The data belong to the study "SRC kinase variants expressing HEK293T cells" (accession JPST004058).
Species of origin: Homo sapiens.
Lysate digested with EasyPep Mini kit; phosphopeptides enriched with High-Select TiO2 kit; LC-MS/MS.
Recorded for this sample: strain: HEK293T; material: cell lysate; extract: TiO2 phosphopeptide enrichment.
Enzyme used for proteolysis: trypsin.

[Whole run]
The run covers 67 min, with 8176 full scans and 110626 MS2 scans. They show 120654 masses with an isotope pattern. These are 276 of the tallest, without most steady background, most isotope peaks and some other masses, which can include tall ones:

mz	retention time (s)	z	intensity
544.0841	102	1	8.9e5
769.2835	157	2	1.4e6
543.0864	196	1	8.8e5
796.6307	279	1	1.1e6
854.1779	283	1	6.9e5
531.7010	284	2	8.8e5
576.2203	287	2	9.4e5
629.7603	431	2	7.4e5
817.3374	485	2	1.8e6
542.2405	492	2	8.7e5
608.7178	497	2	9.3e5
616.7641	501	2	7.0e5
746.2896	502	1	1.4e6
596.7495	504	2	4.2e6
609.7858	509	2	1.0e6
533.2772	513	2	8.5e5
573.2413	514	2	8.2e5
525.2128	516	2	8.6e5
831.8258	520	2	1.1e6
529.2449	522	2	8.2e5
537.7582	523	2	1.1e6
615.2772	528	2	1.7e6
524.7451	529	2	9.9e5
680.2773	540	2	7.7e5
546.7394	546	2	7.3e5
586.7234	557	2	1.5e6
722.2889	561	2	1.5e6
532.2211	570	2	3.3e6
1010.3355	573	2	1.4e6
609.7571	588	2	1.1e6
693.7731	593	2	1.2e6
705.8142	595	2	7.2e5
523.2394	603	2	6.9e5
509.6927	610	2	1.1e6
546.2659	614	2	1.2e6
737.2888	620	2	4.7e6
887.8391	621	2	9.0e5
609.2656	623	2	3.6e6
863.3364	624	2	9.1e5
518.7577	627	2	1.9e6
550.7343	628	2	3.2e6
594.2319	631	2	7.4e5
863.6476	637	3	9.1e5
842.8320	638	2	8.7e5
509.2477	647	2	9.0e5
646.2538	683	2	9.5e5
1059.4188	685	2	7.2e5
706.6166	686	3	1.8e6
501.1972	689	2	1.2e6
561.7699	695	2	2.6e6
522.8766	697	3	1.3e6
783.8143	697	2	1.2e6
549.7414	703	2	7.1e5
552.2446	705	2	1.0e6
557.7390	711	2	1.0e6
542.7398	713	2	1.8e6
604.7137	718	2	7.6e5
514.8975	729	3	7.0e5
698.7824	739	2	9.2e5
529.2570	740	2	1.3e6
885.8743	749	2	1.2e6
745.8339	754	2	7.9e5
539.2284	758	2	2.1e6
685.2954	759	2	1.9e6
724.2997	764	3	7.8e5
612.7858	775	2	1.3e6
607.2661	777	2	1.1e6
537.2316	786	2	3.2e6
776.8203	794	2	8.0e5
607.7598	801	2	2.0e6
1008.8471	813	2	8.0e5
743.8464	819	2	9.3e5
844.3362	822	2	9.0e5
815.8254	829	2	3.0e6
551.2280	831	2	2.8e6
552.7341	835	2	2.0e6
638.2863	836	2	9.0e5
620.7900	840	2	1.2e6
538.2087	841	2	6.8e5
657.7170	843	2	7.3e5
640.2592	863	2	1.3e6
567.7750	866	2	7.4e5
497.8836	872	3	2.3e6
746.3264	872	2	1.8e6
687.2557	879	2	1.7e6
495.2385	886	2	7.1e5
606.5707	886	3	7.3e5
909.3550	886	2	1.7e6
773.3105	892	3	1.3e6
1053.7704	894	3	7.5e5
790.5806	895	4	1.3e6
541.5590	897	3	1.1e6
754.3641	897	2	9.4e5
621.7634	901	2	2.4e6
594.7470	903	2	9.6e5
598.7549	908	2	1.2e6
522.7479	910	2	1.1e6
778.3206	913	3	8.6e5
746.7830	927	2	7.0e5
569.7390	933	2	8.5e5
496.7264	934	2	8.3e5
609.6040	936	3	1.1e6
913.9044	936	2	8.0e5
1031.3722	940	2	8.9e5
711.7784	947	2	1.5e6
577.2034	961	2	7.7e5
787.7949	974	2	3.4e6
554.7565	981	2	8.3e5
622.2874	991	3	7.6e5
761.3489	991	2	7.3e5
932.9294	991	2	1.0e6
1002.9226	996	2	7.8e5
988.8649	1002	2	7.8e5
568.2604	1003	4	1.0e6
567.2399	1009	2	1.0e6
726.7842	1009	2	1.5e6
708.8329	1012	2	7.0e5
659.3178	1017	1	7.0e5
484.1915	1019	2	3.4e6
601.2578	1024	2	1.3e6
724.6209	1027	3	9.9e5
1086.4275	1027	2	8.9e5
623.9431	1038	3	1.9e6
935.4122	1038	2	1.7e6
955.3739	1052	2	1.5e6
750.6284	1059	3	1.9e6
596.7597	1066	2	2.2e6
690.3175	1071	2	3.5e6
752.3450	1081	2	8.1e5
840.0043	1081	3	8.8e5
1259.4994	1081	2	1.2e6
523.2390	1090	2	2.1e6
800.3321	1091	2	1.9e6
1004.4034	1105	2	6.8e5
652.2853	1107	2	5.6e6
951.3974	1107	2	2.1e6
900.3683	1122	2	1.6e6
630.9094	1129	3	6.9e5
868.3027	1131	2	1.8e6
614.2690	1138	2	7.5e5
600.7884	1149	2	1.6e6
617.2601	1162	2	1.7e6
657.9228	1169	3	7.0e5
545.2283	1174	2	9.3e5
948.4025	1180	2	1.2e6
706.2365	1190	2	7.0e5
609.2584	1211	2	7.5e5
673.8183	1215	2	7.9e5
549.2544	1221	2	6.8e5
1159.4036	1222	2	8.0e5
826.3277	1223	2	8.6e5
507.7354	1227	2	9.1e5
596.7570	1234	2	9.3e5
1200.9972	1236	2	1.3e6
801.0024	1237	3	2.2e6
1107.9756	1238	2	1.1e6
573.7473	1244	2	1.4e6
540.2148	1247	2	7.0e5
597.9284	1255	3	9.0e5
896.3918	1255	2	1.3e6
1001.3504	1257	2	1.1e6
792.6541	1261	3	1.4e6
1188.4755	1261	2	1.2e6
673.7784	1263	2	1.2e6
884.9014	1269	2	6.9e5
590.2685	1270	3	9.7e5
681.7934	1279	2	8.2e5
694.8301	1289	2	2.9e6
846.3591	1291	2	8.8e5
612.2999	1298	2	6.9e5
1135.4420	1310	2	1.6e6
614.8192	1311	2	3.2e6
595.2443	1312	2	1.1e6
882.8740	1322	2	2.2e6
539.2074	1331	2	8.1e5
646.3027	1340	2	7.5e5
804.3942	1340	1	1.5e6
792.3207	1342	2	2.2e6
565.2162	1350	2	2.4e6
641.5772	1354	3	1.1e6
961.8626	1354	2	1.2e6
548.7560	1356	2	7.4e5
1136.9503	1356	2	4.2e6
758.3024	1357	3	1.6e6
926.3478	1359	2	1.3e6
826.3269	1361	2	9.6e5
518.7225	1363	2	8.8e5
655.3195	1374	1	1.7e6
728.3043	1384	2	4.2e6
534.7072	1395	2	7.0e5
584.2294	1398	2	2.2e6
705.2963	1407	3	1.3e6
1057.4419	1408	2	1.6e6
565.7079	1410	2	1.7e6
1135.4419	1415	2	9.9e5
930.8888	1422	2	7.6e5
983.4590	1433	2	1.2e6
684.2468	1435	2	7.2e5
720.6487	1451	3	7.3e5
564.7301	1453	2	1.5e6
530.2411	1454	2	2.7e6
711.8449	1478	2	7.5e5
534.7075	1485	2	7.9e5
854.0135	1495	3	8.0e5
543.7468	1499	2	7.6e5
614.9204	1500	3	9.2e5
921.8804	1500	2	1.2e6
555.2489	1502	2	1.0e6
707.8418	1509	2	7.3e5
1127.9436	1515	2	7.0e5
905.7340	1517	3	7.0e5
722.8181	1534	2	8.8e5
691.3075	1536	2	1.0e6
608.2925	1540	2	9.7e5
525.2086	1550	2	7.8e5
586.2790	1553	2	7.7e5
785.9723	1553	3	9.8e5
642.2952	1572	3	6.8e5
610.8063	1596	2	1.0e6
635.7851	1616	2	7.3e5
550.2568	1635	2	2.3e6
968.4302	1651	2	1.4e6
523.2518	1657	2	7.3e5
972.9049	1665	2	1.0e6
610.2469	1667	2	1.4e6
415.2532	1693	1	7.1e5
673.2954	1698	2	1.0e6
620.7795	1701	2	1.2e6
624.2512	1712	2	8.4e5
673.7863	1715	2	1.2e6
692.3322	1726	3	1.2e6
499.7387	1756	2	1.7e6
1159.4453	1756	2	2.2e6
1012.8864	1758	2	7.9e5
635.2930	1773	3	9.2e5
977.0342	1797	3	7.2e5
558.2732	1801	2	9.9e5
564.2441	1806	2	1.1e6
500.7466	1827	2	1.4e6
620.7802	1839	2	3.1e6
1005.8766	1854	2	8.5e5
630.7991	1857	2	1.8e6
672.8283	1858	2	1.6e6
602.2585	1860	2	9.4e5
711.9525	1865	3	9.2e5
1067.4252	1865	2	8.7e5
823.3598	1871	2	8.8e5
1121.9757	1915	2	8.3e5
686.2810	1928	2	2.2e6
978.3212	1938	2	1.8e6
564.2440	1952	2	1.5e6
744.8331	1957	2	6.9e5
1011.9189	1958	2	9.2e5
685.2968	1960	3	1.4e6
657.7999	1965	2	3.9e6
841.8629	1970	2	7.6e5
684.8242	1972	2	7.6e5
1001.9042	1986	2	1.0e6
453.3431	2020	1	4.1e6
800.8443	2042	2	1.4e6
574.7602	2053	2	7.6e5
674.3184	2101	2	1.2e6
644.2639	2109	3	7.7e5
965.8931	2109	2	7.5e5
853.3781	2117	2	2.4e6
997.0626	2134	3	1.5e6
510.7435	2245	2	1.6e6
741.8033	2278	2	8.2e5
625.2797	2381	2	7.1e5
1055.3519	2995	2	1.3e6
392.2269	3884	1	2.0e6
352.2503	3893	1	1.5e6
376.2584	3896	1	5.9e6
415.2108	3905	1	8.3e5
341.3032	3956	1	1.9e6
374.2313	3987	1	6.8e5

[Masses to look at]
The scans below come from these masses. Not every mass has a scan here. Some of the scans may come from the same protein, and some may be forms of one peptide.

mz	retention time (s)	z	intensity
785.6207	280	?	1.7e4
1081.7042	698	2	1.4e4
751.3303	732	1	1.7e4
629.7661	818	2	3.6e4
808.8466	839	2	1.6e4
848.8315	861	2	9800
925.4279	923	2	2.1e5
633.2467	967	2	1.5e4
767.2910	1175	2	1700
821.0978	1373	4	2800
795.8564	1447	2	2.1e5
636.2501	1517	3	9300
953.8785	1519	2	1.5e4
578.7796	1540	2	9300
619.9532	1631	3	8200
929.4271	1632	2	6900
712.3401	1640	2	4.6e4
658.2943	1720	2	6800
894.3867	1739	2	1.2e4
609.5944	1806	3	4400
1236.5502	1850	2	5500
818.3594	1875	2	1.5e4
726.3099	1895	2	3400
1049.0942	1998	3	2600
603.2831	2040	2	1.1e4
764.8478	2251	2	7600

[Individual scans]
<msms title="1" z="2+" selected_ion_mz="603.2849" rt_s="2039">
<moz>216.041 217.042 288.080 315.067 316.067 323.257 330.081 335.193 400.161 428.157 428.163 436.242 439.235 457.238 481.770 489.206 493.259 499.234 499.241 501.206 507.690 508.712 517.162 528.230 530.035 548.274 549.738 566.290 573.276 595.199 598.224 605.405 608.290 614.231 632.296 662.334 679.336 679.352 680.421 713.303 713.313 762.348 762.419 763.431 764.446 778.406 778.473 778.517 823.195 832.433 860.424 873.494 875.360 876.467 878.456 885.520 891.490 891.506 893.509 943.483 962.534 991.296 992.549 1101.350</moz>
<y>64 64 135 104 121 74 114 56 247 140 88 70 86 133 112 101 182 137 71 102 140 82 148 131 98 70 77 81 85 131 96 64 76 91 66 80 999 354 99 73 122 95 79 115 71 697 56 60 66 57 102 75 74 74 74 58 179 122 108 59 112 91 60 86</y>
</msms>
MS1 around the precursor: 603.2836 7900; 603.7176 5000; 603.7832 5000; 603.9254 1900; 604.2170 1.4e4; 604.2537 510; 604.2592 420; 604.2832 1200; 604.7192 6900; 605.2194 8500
Candidate peptides:
1. Y(+79.97)ALVWGTSTK (confidence 0.99)
Source protein: Developmentally-regulated GTP-binding protein 2 (DRG2, P55039)
Interpreted peaks: {"216.041": "a1", "335.193": "y3", "400.161": "a3", "428.157": "b3", "436.242": "y4", "481.770": "y9 2+", "493.259": "y5", "679.336": "y6", "713.303": "b5", "778.406": "y7", "873.494": "y8-H2O", "891.490": "y8", "962.534": "y9"}

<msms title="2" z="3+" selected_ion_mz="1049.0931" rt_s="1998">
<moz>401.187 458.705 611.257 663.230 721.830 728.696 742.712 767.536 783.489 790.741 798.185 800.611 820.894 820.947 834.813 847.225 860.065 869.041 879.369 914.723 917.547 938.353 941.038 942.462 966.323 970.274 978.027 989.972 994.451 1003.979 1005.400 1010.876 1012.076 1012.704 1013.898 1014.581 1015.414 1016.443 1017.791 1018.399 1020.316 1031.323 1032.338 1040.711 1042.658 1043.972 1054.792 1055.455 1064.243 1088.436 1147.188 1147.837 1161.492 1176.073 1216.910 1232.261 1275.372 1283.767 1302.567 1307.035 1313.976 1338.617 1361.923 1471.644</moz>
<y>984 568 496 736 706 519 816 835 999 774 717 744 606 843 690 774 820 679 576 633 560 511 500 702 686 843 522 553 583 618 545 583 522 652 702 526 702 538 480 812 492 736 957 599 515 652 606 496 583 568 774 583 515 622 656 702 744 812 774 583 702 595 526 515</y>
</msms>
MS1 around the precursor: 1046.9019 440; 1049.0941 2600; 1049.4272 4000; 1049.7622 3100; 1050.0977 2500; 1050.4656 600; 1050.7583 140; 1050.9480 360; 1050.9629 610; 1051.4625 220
Candidate peptides: no peptide assigned

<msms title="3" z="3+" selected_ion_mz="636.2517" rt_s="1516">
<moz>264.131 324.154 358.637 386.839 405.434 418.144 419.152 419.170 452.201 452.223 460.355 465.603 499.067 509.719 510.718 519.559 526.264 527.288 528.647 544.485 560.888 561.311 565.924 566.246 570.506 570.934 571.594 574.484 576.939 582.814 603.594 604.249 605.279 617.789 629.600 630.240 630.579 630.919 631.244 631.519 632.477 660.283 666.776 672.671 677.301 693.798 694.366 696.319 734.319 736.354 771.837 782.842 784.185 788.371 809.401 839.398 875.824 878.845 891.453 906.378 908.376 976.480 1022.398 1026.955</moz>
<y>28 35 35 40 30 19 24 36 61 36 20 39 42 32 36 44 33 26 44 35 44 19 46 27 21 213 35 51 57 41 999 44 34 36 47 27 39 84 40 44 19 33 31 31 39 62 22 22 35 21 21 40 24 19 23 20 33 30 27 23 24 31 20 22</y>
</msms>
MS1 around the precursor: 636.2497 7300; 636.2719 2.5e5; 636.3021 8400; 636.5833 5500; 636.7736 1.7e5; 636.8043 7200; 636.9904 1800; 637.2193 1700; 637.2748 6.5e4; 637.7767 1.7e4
Candidate peptides:
1. RVS(+79.97)IS(+79.97)EGDDKIEY(+79.97)R (confidence 0.90)
Source protein: rRNA 2'-O-methyltransferase fibrillarin (FBL, P22087)
Interpreted peaks: {"418.144": "y2", "452.201": "y6 2+", "509.719": "y7 2+", "603.594": "precursor-H3PO4 3+", "605.279": "b5-H3PO4", "630.240": "precursor-H2O 3+", "630.579": "precursor-NH3 3+", "630.919": "precursor-NH3 3+ iso1", "660.283": "y4", "693.798": "y11-H3PO4 2+", "696.319": "b12-H3PO4 2+", "734.319": "b6-H3PO4", "788.371": "y5", "875.824": "y13 2+", "906.378": "b8-H3PO4"}

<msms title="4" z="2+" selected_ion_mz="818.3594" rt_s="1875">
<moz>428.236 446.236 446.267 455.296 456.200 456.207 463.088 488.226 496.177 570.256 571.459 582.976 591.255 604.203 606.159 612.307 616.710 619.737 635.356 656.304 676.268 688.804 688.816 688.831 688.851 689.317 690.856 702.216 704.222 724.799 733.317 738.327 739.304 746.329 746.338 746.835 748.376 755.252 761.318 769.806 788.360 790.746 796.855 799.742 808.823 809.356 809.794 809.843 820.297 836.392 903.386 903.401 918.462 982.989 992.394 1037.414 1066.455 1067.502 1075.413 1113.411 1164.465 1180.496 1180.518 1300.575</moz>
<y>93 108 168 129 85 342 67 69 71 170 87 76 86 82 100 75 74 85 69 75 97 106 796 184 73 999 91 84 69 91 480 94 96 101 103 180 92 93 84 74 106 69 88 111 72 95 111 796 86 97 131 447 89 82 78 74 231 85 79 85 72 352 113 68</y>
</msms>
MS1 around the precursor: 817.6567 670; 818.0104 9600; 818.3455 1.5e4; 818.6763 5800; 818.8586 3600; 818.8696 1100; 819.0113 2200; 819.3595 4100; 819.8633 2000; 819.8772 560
Candidate peptides:
1. SGDPVNYY(+79.97)VDTAVR (confidence 0.99)
Source protein: Small ribosomal subunit protein uS3 (RPS3, P23396)
Interpreted peaks: {"446.267": "y4", "456.207": "b5", "570.256": "b6", "688.816": "y11 2+", "689.317": "y11 2+ iso1", "733.317": "b7", "746.329": "y12 2+", "746.835": "y12 2+ iso1", "809.356": "precursor-H2O 2+", "809.843": "precursor-NH3 2+", "903.401": "y7", "1066.455": "y8", "1075.413": "b9", "1180.496": "y9"}

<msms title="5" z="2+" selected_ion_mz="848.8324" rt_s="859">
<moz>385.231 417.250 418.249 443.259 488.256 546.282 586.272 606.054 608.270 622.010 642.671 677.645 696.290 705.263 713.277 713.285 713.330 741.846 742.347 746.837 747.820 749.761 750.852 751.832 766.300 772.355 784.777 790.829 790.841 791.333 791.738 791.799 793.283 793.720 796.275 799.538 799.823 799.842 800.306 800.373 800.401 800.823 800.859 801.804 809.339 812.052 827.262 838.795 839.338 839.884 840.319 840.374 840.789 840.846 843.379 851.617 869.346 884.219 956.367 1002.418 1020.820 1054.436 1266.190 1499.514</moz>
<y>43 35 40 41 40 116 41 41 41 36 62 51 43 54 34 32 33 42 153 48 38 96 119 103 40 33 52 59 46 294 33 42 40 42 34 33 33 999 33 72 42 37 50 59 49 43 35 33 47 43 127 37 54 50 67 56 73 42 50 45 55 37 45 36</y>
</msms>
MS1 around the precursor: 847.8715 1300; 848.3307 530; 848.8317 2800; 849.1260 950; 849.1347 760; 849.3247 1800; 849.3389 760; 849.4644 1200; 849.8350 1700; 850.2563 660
Candidate peptides:
1. KADAT(+79.97)SSQDS(+79.97)ELER (confidence 0.40)
2. KADATS(+79.97)SQDS(+79.97)ELER (confidence 0.30)
3. KADATSS(+79.97)QDS(+79.97)ELER (confidence 0.20)
Positional isomers that this scan does not fully resolve.
Source protein: Protein phosphatase EYA3 (EYA3, Q99504)
Interpreted peaks, taking the likeliest candidate: {"417.250": "y3", "546.282": "y4", "713.285": "y5", "784.777": "y13 2+", "799.842": "precursor-H3PO4 2+", "840.319": "precursor-NH3 2+", "869.346": "b8", "956.367": "y7"}

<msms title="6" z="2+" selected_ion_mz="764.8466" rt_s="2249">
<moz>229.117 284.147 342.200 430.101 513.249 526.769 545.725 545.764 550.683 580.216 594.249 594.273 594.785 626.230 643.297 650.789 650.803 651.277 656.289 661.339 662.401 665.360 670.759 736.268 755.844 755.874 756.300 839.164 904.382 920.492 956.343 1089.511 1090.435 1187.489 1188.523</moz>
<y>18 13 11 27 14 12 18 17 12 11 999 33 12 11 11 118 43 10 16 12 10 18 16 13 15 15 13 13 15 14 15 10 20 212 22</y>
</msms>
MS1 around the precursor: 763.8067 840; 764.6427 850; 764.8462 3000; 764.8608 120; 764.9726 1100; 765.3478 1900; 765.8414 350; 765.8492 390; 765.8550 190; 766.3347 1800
Candidate peptides:
1. DLLPGEY(+79.97)VQMAGR (confidence 0.90)
Source protein: Superkiller complex protein 2 (SKIC2, Q15477)
Interpreted peaks: {"229.117": "b2", "342.200": "b3", "430.101": "internal GEY(+79.97)", "545.725": "y9 2+", "594.249": "y10 2+", "650.789": "y11 2+", "661.339": "y6", "755.844": "precursor-H2O 2+", "904.382": "y7", "1090.435": "y9", "1187.489": "y10"}

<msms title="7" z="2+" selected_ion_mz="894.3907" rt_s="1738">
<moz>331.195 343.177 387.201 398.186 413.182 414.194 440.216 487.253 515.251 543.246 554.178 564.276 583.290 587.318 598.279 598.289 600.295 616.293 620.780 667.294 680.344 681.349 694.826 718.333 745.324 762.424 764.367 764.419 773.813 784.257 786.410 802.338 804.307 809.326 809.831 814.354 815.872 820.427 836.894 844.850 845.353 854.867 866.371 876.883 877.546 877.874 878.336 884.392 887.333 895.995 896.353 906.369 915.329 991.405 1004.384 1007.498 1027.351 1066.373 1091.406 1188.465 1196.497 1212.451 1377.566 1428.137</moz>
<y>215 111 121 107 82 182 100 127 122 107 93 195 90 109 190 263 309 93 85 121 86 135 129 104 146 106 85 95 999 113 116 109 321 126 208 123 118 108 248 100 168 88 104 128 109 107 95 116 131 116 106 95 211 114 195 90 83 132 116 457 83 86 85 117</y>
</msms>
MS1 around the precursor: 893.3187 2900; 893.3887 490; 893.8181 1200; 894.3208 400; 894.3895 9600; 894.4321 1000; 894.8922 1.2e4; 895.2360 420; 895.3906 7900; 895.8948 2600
Candidate peptides:
1. VAAPSSSPSAEAEY(+79.97)WR (confidence 0.90)
Source protein: Brefeldin A-inhibited guanine nucleotide-exchange protein 3 (ARFGEF3, Q5TH69)
Interpreted peaks: {"600.295": "b7", "773.813": "y13 2+", "804.307": "y5", "809.326": "y14 2+", "809.831": "y14 2+ iso1", "844.850": "y15 2+", "845.353": "y15 2+ iso1", "915.329": "y6-H2O", "1004.384": "y7", "1091.406": "y8", "1188.465": "y9"}

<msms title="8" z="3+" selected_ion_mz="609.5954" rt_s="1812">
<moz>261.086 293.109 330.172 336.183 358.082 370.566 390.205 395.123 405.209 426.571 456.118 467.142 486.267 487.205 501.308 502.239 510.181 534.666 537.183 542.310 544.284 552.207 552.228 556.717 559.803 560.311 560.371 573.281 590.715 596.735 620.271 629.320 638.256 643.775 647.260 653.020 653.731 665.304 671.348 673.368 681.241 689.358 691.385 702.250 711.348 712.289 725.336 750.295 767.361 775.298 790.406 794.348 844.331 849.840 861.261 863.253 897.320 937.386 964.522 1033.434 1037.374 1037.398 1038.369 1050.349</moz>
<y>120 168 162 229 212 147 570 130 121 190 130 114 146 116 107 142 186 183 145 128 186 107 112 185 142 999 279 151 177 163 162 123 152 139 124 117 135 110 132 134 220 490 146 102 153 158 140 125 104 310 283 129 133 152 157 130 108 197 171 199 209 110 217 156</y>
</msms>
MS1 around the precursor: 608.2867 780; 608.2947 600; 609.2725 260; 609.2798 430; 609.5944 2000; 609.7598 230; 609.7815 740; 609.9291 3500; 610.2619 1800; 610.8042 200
Candidate peptides:
1. IQYEMEY(+79.97)TEGISQR (confidence 0.99)
Source protein: Mitochondrial fission factor (MFF, Q9GZY8)
Interpreted peaks: {"336.183": "y6-H2O 2+", "390.205": "y3", "405.209": "b3", "486.267": "y4-NH3", "542.310": "y5-H2O", "560.311": "y5", "638.256": "y10-H2O 2+", "647.260": "y10 2+", "665.304": "b5", "671.348": "y6-H2O", "689.358": "y6", "790.406": "y7", "794.348": "b6", "1033.434": "y8", "1037.374": "b7", "1038.369": "b7 iso1"}

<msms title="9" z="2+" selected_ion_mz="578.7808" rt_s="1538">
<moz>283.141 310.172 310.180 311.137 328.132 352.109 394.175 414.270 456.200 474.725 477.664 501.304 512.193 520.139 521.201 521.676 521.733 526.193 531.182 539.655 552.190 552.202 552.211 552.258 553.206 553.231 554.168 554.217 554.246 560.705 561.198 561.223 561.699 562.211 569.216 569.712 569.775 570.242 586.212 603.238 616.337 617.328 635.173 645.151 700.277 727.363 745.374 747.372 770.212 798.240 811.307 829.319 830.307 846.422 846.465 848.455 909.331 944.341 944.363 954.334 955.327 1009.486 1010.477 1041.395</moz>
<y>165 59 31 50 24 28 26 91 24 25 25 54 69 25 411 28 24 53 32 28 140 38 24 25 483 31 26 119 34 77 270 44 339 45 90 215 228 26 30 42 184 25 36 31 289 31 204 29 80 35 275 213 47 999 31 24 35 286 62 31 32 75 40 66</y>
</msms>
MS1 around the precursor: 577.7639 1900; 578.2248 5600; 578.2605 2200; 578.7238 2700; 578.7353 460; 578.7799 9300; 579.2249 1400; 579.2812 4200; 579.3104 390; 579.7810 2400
Candidate peptides:
1. FYTEDSPGLK (confidence 0.99)
Source protein: Protein transport protein Sec61 subunit beta (SEC61B, P60468)
Interpreted peaks: {"283.141": "a2", "311.137": "b2", "394.175": "b3-H2O", "414.270": "y4", "501.304": "y5", "569.775": "precursor-H2O 2+", "616.337": "y6", "727.363": "y7-H2O", "745.374": "y7", "846.422": "y8", "1009.486": "y9"}

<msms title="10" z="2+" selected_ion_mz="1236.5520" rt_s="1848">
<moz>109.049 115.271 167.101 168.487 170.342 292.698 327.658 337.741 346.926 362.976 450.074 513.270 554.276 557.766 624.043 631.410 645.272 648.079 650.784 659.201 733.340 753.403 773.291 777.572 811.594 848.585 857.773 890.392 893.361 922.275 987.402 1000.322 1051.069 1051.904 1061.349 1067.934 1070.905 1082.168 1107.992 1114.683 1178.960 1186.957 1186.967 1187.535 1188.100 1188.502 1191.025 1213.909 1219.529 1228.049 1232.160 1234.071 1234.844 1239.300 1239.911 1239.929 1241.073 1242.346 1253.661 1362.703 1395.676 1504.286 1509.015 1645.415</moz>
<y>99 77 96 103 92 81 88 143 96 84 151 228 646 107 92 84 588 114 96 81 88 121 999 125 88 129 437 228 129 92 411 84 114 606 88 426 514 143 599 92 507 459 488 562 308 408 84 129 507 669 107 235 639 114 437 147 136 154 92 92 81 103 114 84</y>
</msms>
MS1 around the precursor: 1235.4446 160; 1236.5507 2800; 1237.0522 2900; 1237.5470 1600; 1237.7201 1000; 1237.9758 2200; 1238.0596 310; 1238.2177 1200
Candidate peptides:
1. MQQENMKPQEQLTLEPY(+79.97)ER (confidence 0.60)
Source protein: rRNA 2'-O-methyltransferase fibrillarin (FBL, P22087), if the peptide is right
Interpreted peaks: {"773.291": "y5", "890.392": "b7", "987.402": "y7", "1228.049": "precursor-NH3 2+"}

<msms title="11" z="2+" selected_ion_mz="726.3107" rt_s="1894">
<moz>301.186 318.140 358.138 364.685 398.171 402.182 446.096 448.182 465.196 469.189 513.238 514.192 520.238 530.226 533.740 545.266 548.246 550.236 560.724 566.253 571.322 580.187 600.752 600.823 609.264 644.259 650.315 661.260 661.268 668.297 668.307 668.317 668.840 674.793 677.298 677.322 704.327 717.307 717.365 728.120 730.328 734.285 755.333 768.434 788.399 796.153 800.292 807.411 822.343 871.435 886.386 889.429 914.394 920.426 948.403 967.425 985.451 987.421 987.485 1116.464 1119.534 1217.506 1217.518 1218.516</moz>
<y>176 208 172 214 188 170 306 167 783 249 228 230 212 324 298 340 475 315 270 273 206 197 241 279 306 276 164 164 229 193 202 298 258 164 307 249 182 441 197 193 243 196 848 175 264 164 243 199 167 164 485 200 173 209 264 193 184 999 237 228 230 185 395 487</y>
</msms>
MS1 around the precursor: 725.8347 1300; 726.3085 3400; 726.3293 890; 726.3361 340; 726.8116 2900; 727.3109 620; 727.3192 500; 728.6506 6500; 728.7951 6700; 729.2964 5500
Candidate peptides:
1. SFTETMSSLS(+79.97)PGK (confidence 0.90)
2. SFTETMSS(+79.97)LSPGK (confidence 0.10)
Positional isomers that this scan does not fully resolve.
Source protein: MYG1 exonuclease (MYG1, Q9HB07)
Interpreted peaks, taking the likeliest candidate: {"301.186": "y3", "318.140": "b3-H2O", "465.196": "b4", "548.246": "b5-H2O", "566.253": "b5", "600.752": "y11-NH3 2+", "609.264": "y11 2+", "668.297": "y6", "677.322": "precursor-H3PO4 2+", "717.307": "precursor-H2O 2+", "755.333": "y7", "788.399": "y8-H3PO4", "886.386": "y8", "889.429": "y9-H3PO4", "987.421": "y9", "1116.464": "y10", "1119.534": "y11-H3PO4", "1217.518": "y11", "1218.516": "y11 iso1"}

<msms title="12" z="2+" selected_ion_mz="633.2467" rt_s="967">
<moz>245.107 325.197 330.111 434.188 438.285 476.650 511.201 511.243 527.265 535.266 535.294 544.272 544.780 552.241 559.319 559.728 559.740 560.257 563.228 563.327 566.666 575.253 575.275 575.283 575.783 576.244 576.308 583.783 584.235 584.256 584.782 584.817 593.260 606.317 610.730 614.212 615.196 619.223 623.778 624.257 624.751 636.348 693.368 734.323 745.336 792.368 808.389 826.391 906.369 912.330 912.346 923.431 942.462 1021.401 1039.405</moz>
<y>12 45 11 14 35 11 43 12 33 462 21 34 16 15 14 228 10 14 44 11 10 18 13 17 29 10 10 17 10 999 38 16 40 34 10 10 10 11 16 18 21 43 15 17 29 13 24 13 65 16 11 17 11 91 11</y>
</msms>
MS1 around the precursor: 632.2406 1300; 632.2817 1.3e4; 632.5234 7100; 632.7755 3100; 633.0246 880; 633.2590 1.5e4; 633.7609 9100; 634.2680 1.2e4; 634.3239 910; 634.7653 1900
Candidate peptides:
1. RVS(+79.97)IS(+79.97)EGDDK (confidence 0.99)
Source protein: rRNA 2'-O-methyltransferase fibrillarin (FBL, P22087)
Interpreted peaks: {"325.197": "b3-H3PO4", "434.188": "y4", "438.285": "b4-H3PO4", "511.201": "b9-H3PO4 2+", "563.228": "y5", "584.256": "precursor-H3PO4 2+", "734.323": "b6-H3PO4", "745.336": "y7-H3PO4", "906.369": "b8-H3PO4", "912.330": "y8-H3PO4", "1021.401": "b9-H3PO4"}

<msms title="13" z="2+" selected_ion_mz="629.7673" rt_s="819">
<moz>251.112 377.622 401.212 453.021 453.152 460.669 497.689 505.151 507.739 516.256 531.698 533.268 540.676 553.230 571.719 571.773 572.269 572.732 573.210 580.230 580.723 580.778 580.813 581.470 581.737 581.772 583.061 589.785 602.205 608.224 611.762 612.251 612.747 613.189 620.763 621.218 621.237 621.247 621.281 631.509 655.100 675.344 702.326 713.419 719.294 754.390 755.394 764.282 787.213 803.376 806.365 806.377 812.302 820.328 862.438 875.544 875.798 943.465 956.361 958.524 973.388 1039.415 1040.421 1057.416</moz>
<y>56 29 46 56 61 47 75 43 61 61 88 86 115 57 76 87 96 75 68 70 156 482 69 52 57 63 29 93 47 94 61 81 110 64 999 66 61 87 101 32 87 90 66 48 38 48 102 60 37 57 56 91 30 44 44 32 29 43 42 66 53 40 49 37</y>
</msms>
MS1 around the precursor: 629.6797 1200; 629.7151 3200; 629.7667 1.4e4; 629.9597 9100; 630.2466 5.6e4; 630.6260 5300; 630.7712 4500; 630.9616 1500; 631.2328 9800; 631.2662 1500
Candidate peptides:
1. ERS(+79.97)MSENAVR (confidence 0.90)
Source protein: Mitochondrial fission factor (MFF, Q9GZY8)
Interpreted peaks: {"453.152": "b3", "516.256": "y9-H3PO4 2+", "580.778": "precursor-H3PO4 2+", "620.763": "precursor-H2O 2+", "621.247": "precursor-NH3 2+", "675.344": "y6", "806.377": "y7", "956.361": "y8-NH3", "973.388": "y8"}

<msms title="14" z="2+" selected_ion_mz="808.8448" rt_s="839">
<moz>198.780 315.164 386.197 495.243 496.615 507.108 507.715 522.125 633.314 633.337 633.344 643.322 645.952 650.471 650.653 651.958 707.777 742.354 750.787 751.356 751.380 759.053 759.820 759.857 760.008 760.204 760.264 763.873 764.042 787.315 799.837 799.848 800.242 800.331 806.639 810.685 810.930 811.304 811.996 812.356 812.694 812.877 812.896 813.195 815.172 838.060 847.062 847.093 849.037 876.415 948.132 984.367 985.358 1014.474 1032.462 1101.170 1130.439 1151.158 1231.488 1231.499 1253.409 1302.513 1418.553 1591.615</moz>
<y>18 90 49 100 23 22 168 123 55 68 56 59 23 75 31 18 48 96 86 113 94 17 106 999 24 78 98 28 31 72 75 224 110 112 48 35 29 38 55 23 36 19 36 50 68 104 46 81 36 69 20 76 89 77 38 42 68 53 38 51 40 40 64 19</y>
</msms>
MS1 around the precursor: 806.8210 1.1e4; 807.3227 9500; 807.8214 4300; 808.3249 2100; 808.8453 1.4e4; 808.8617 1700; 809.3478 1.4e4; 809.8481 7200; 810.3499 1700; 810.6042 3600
Candidate peptides:
1. KADATSS(+79.97)QDSELER (confidence 0.60)
2. KADATS(+79.97)SQDSELER (confidence 0.30)
Positional isomers that this scan does not fully resolve.
Source protein: Protein phosphatase EYA3 (EYA3, Q99504)
Interpreted peaks, taking the likeliest candidate: {"315.164": "b3", "386.197": "b4", "633.314": "y5", "759.857": "precursor-H3PO4 2+", "799.837": "precursor-H2O 2+", "800.331": "precursor-NH3 2+", "876.415": "y7", "984.367": "b9", "1032.462": "y9-H3PO4", "1130.439": "y9", "1231.488": "y10", "1302.513": "y11"}

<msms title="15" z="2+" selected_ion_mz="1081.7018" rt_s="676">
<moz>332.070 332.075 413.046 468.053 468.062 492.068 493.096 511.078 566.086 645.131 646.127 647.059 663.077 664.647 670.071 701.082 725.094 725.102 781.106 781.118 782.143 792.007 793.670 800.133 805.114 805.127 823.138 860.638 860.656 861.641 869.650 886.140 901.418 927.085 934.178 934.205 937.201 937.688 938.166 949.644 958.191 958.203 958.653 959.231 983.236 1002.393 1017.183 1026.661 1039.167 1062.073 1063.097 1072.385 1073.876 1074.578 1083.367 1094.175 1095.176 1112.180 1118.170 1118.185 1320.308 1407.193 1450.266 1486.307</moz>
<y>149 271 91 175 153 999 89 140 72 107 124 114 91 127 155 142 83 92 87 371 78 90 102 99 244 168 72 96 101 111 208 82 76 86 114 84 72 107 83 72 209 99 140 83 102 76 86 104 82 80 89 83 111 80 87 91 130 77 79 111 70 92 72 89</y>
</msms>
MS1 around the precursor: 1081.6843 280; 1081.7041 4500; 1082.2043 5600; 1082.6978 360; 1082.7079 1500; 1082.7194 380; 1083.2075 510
Candidate peptides: unassigned

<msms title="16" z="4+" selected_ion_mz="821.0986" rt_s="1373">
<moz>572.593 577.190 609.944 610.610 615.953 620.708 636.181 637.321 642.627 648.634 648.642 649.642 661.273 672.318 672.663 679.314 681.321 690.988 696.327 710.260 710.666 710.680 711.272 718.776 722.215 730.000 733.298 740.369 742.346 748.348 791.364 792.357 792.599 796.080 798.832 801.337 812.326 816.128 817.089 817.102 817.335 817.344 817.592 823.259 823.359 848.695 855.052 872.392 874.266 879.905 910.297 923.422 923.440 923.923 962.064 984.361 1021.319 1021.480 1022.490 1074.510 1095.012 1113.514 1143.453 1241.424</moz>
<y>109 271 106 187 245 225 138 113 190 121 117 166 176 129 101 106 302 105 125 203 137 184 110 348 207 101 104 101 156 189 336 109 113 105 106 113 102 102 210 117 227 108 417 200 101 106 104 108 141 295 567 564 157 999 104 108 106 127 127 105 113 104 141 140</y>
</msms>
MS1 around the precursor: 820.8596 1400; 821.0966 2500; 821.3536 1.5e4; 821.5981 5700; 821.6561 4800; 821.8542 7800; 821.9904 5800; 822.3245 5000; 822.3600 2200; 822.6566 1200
Candidate peptides:
1. SPSPSSPAAVNHHSSSDISPVSNESTSS(+79.97)S(+79.97)PGK (confidence 0.45)
2. SPSPSSPAAVNHHSSSDISPVSNESTS(+79.97)SS(+79.97)PGK (confidence 0.35)
3. SPSPSSPAAVNHHSSSDISPVSNESTS(+79.97)S(+79.97)SPGK (confidence 0.05)
Positional isomers that this scan does not fully resolve.
Source protein: Peroxisomal membrane protein PEX14 (PEX14, O75381)
Interpreted peaks, taking the likeliest candidate: {"577.190": "y10 2+", "615.953": "b19 3+", "620.708": "y11 2+", "681.321": "b21 3+", "710.260": "y13-NH3 2+", "718.776": "y13 2+", "722.215": "y6", "748.348": "b23 3+", "791.364": "b24 3+", "812.326": "y8-H3PO4", "823.259": "y7", "823.359": "b17 2+", "879.905": "b18 2+", "910.297": "y8", "923.422": "b19 2+", "923.923": "b19 2+ iso1", "1021.319": "y9-H2O", "1021.480": "b21 2+", "1113.514": "b23-NH3 2+"}

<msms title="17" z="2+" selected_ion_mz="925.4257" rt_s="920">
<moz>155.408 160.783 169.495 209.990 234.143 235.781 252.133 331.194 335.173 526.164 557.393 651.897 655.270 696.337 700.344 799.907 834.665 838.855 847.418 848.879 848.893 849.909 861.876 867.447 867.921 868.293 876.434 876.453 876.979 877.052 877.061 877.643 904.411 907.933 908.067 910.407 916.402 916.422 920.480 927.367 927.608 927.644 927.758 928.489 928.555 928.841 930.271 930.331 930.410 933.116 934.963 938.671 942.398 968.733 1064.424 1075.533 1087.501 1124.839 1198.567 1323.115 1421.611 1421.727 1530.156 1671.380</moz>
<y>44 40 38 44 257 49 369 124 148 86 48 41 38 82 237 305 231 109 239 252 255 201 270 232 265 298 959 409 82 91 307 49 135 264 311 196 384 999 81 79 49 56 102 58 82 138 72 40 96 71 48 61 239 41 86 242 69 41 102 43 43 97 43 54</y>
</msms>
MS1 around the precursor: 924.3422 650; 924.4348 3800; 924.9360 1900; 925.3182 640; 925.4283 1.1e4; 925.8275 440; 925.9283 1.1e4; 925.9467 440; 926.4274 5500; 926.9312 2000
Candidate peptides:
1. PGPTPSGTNVGSSGRS(+79.97)PSK (confidence 0.60)
2. PGPTPSGTNVGSS(+79.97)GRSPSK (confidence 0.15)
3. PGPTPSGTNVGS(+79.97)SGRSPSK (confidence 0.05)
Positional isomers that this scan does not fully resolve.
Source protein: Protein transport protein Sec61 subunit beta (SEC61B, P60468), if the peptide is right
Interpreted peaks, taking the likeliest candidate: {"234.143": "y2", "252.133": "b3", "331.194": "y3", "335.173": "b4-H2O", "700.344": "y15-H3PO4 2+", "876.434": "precursor-H3PO4 2+", "916.422": "precursor-H2O 2+", "942.398": "y9"}

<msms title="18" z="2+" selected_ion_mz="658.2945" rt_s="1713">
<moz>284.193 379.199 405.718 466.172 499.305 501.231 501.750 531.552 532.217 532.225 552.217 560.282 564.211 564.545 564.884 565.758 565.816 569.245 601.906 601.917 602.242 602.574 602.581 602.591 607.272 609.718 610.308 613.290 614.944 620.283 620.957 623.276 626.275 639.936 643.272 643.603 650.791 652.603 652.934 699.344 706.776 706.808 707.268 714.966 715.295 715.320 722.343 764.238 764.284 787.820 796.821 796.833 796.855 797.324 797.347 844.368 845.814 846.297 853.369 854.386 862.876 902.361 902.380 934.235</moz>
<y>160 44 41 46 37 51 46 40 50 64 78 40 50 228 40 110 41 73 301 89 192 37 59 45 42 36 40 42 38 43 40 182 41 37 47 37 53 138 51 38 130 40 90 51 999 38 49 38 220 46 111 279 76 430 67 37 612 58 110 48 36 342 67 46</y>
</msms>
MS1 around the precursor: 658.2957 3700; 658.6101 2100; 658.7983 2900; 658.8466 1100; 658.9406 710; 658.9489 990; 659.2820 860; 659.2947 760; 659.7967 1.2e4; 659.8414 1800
Candidate peptides:
1. VLAET(+79.97)PDSFEK (confidence 0.85)
Source protein: Nuclear pore complex protein Nup88 (NUP88, Q99567)
Interpreted peaks: {"284.193": "b3", "552.217": "y9 2+", "607.272": "y5-H2O", "722.343": "y6"}

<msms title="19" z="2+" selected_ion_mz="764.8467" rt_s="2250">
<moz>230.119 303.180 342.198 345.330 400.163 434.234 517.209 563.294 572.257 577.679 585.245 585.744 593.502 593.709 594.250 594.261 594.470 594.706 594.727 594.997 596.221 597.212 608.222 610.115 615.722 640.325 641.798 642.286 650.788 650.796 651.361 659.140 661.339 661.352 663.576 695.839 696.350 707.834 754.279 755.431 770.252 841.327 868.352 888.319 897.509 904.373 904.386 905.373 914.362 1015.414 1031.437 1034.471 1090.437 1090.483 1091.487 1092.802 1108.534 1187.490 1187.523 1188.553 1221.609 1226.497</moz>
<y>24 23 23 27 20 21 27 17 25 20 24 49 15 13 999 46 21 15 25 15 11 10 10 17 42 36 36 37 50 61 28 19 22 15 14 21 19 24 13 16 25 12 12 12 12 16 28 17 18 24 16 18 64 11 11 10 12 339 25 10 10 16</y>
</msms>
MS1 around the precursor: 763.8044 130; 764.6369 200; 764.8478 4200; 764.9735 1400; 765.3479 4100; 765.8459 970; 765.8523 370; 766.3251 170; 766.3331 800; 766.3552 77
Same precursor as scan 6 and at about the same time. The peaks in common include that scan's b3, y6, y7, y9, y10, y10 2+ and y11 2+.
Candidate peptides:
1. DLLPGEY(+79.97)VQMAGR (confidence 0.99)
Source protein: Superkiller complex protein 2 (SKIC2, Q15477)
Interpreted peaks: {"303.180": "y3", "342.198": "b3", "517.209": "y8 2+", "585.245": "y10-H2O 2+", "585.744": "y10-NH3 2+", "594.250": "y10 2+", "641.798": "y11-H2O 2+", "642.286": "y11-NH3 2+", "650.788": "y11 2+", "661.339": "y6", "754.279": "internal PGEY(+79.97)VQ", "868.352": "b7", "904.373": "y7", "905.373": "y7 iso1", "1015.414": "y8-H2O", "1090.437": "y9", "1187.490": "y10", "1226.497": "b10"}

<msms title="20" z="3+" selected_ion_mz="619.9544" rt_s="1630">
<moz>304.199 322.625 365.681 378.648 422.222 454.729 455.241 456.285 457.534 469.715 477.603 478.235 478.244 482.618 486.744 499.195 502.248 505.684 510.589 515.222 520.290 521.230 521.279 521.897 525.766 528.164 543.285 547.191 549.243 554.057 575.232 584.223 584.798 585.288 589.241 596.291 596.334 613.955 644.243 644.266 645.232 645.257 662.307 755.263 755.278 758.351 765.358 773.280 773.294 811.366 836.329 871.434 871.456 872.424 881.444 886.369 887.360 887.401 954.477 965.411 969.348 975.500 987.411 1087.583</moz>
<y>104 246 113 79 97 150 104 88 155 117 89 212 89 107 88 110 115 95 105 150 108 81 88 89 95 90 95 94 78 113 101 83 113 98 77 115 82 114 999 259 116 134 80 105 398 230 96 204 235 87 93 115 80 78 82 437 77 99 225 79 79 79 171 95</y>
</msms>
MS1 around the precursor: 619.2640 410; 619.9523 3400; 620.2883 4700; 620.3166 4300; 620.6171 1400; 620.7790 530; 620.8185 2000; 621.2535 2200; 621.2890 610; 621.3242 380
Candidate peptides:
1. M(+15.99)KPQEQLTLEPY(+79.97)ER (confidence 0.90)
Source protein: rRNA 2'-O-methyltransferase fibrillarin (FBL, P22087)
Interpreted peaks: {"322.625": "y4 2+", "478.235": "b8-NH3 2+", "486.744": "b8 2+", "543.285": "b9 2+", "547.191": "y3", "613.955": "precursor-H2O 3+", "644.243": "y4", "755.278": "y5-H2O", "758.351": "b6", "773.280": "y5", "871.434": "b7", "886.369": "y6", "954.477": "b8-H2O", "987.411": "y7"}

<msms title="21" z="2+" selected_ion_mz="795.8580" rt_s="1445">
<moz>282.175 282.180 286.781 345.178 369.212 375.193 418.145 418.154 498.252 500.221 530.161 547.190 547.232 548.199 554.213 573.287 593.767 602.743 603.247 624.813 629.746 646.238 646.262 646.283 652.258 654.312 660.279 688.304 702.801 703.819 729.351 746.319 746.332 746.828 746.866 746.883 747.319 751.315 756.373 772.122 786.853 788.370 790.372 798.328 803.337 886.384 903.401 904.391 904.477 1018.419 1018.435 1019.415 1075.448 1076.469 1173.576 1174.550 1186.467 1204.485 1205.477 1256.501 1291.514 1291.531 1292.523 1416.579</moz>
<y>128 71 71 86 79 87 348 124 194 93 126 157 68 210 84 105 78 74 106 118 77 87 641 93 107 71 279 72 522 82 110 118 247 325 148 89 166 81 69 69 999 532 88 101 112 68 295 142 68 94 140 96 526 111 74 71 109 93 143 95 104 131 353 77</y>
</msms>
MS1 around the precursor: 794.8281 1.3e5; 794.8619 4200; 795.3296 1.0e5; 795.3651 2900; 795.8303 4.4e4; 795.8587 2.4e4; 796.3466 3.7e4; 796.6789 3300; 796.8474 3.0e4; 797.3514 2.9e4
Compared with scan 3, this peptide measures about 316.03 Da lighter. Recurring here: that scan's y2, y4 and y5.
Candidate peptides:
1. VSISEGDDKIEY(+79.97)R (confidence 0.99)
Source protein: rRNA 2'-O-methyltransferase fibrillarin (FBL, P22087)
Interpreted peaks: {"282.180": "b3-H2O", "369.212": "b4-H2O", "418.145": "y2", "498.252": "b5-H2O", "530.161": "y3-NH3", "547.190": "y3", "573.287": "b6", "602.743": "y9 2+", "603.247": "y9 2+ iso1", "646.262": "y10 2+", "660.279": "y4", "688.304": "b7", "702.801": "y11 2+", "746.319": "y12 2+", "746.866": "precursor-H3PO4 2+", "786.853": "precursor-H2O 2+", "788.370": "y5", "803.337": "b8", "886.384": "y6-NH3", "903.401": "y6", "1018.419": "y7", "1019.415": "y7 iso1", "1075.448": "y8", "1173.576": "b11", "1186.467": "y9-H2O", "1204.485": "y9", "1291.514": "y10", "1416.579": "b12"}

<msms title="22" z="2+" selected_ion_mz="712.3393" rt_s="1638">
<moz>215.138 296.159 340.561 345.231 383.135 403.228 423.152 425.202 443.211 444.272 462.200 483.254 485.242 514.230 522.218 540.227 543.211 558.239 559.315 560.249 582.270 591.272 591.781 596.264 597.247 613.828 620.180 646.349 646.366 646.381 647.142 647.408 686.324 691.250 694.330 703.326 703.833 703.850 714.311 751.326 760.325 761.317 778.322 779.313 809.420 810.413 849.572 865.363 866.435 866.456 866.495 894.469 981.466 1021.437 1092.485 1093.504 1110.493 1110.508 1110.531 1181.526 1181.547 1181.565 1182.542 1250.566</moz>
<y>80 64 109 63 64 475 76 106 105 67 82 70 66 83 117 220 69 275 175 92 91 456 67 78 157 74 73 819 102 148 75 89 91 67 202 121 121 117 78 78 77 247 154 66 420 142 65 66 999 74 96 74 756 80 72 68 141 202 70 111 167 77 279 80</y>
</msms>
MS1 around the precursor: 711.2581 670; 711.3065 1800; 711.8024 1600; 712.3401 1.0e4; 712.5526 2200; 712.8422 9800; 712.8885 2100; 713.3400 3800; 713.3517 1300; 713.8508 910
Candidate peptides:
1. ELAEDGYSGVEVR (confidence 0.99)
Source protein: Small ribosomal subunit protein uS3 (RPS3, P23396)
Interpreted peaks: {"215.138": "a2", "296.159": "b3-H2O", "403.228": "y3", "423.152": "internal DGYS", "425.202": "b4-H2O", "443.211": "b4", "540.227": "b5-H2O", "558.239": "b5", "559.315": "y5", "582.270": "y11-H2O 2+", "591.272": "y11 2+", "597.247": "b6-H2O", "646.349": "y6", "703.326": "precursor-H2O 2+", "703.833": "precursor-NH3 2+", "760.325": "b7-H2O", "778.322": "b7", "809.420": "y7", "865.363": "b8", "866.435": "y8", "981.466": "y9", "1021.437": "b10", "1092.485": "y10-H2O", "1110.508": "y10", "1181.547": "y11"}

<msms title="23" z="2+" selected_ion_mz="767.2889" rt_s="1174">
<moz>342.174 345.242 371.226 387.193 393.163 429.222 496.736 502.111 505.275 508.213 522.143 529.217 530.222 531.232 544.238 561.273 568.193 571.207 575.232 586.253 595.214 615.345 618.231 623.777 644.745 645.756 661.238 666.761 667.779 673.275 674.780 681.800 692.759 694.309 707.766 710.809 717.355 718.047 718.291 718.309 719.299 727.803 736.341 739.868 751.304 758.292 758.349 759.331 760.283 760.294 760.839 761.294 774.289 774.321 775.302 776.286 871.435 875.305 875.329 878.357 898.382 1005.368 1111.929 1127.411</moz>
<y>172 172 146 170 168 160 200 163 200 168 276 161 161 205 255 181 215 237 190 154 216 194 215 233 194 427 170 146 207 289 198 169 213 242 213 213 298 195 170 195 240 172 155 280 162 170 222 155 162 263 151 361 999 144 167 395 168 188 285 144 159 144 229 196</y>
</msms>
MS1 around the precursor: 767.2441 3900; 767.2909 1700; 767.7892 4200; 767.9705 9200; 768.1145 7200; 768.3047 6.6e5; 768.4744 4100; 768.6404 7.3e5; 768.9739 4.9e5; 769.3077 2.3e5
Candidate peptides:
1. MNFHEDPY(+79.97)SGEK (confidence 0.85)
2. MNFHEDPYS(+79.97)GEK (confidence 0.05)
Positional isomers that this scan does not fully resolve.
Source protein: Coiled-coil domain-containing protein 15 (CCDC15, Q0P6D6)
Interpreted peaks, taking the likeliest candidate: {"393.163": "b3", "530.222": "b4", "571.207": "y9 2+", "644.745": "y10 2+", "692.759": "y11-H2O 2+", "718.309": "precursor-H3PO4 2+", "758.292": "precursor-H2O 2+", "760.294": "y6", "774.289": "b6", "875.329": "y7"}

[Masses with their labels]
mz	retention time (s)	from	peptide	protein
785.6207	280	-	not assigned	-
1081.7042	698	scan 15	not assigned	-
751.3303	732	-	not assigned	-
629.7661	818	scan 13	ERS(+79.97)MSENAVR	MFF
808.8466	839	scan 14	KADATSS(+79.97)QDSELER (site uncertain)	EYA3
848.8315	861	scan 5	KADAT(+79.97)SSQDS(+79.97)ELER (site uncertain)	EYA3
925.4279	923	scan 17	PGPTPSGTNVGSSGRS(+79.97)PSK (uncertain)	SEC61B, if the peptide is right
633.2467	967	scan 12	RVS(+79.97)IS(+79.97)EGDDK	FBL
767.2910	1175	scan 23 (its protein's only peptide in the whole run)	MNFHEDPY(+79.97)SGEK (site uncertain)	CCDC15 (rests on one peptide)
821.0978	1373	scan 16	SPSPSSPAAVNHHSSSDISPVSNESTSS(+79.97)S(+79.97)PGK (site uncertain)	PEX14
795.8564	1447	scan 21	VSISEGDDKIEY(+79.97)R	FBL
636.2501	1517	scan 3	RVS(+79.97)IS(+79.97)EGDDKIEY(+79.97)R	FBL
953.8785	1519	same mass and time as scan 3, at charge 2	RVS(+79.97)IS(+79.97)EGDDKIEY(+79.97)R	FBL
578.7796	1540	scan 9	FYTEDSPGLK	SEC61B
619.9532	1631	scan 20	M(+15.99)KPQEQLTLEPY(+79.97)ER	FBL
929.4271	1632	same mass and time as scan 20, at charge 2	M(+15.99)KPQEQLTLEPY(+79.97)ER	FBL
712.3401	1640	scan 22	ELAEDGYSGVEVR	RPS3
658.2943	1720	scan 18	VLAET(+79.97)PDSFEK	NUP88
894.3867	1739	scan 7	VAAPSSSPSAEAEY(+79.97)WR	ARFGEF3
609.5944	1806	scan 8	IQYEMEY(+79.97)TEGISQR	MFF
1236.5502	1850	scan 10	MQQENMKPQEQLTLEPY(+79.97)ER (uncertain)	FBL, if the peptide is right
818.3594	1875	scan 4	SGDPVNYY(+79.97)VDTAVR	RPS3
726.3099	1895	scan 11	SFTETMSSLS(+79.97)PGK (site uncertain)	MYG1
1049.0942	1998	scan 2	not assigned	-
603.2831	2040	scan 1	Y(+79.97)ALVWGTSTK	DRG2
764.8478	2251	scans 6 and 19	DLLPGEY(+79.97)VQMAGR	SKIC2

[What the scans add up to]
- Scans 3, 12, 20 and 21: 4 peptides of rRNA 2'-O-methyltransferase fibrillarin (FBL, P22087). These scans cover residues 122-135 and 291-304 of its 321 residues. Scan 10 may belong here too.
- Scans 4 and 22: 2 peptides of Small ribosomal subunit protein uS3 (RPS3, P23396). These scans cover residues 28-40 and 160-173 of its 243 residues.
- Scans 8 and 13: 2 peptides of Mitochondrial fission factor (MFF, Q9GZY8). These scans cover residues 33-46 and 153-162 of its 342 residues.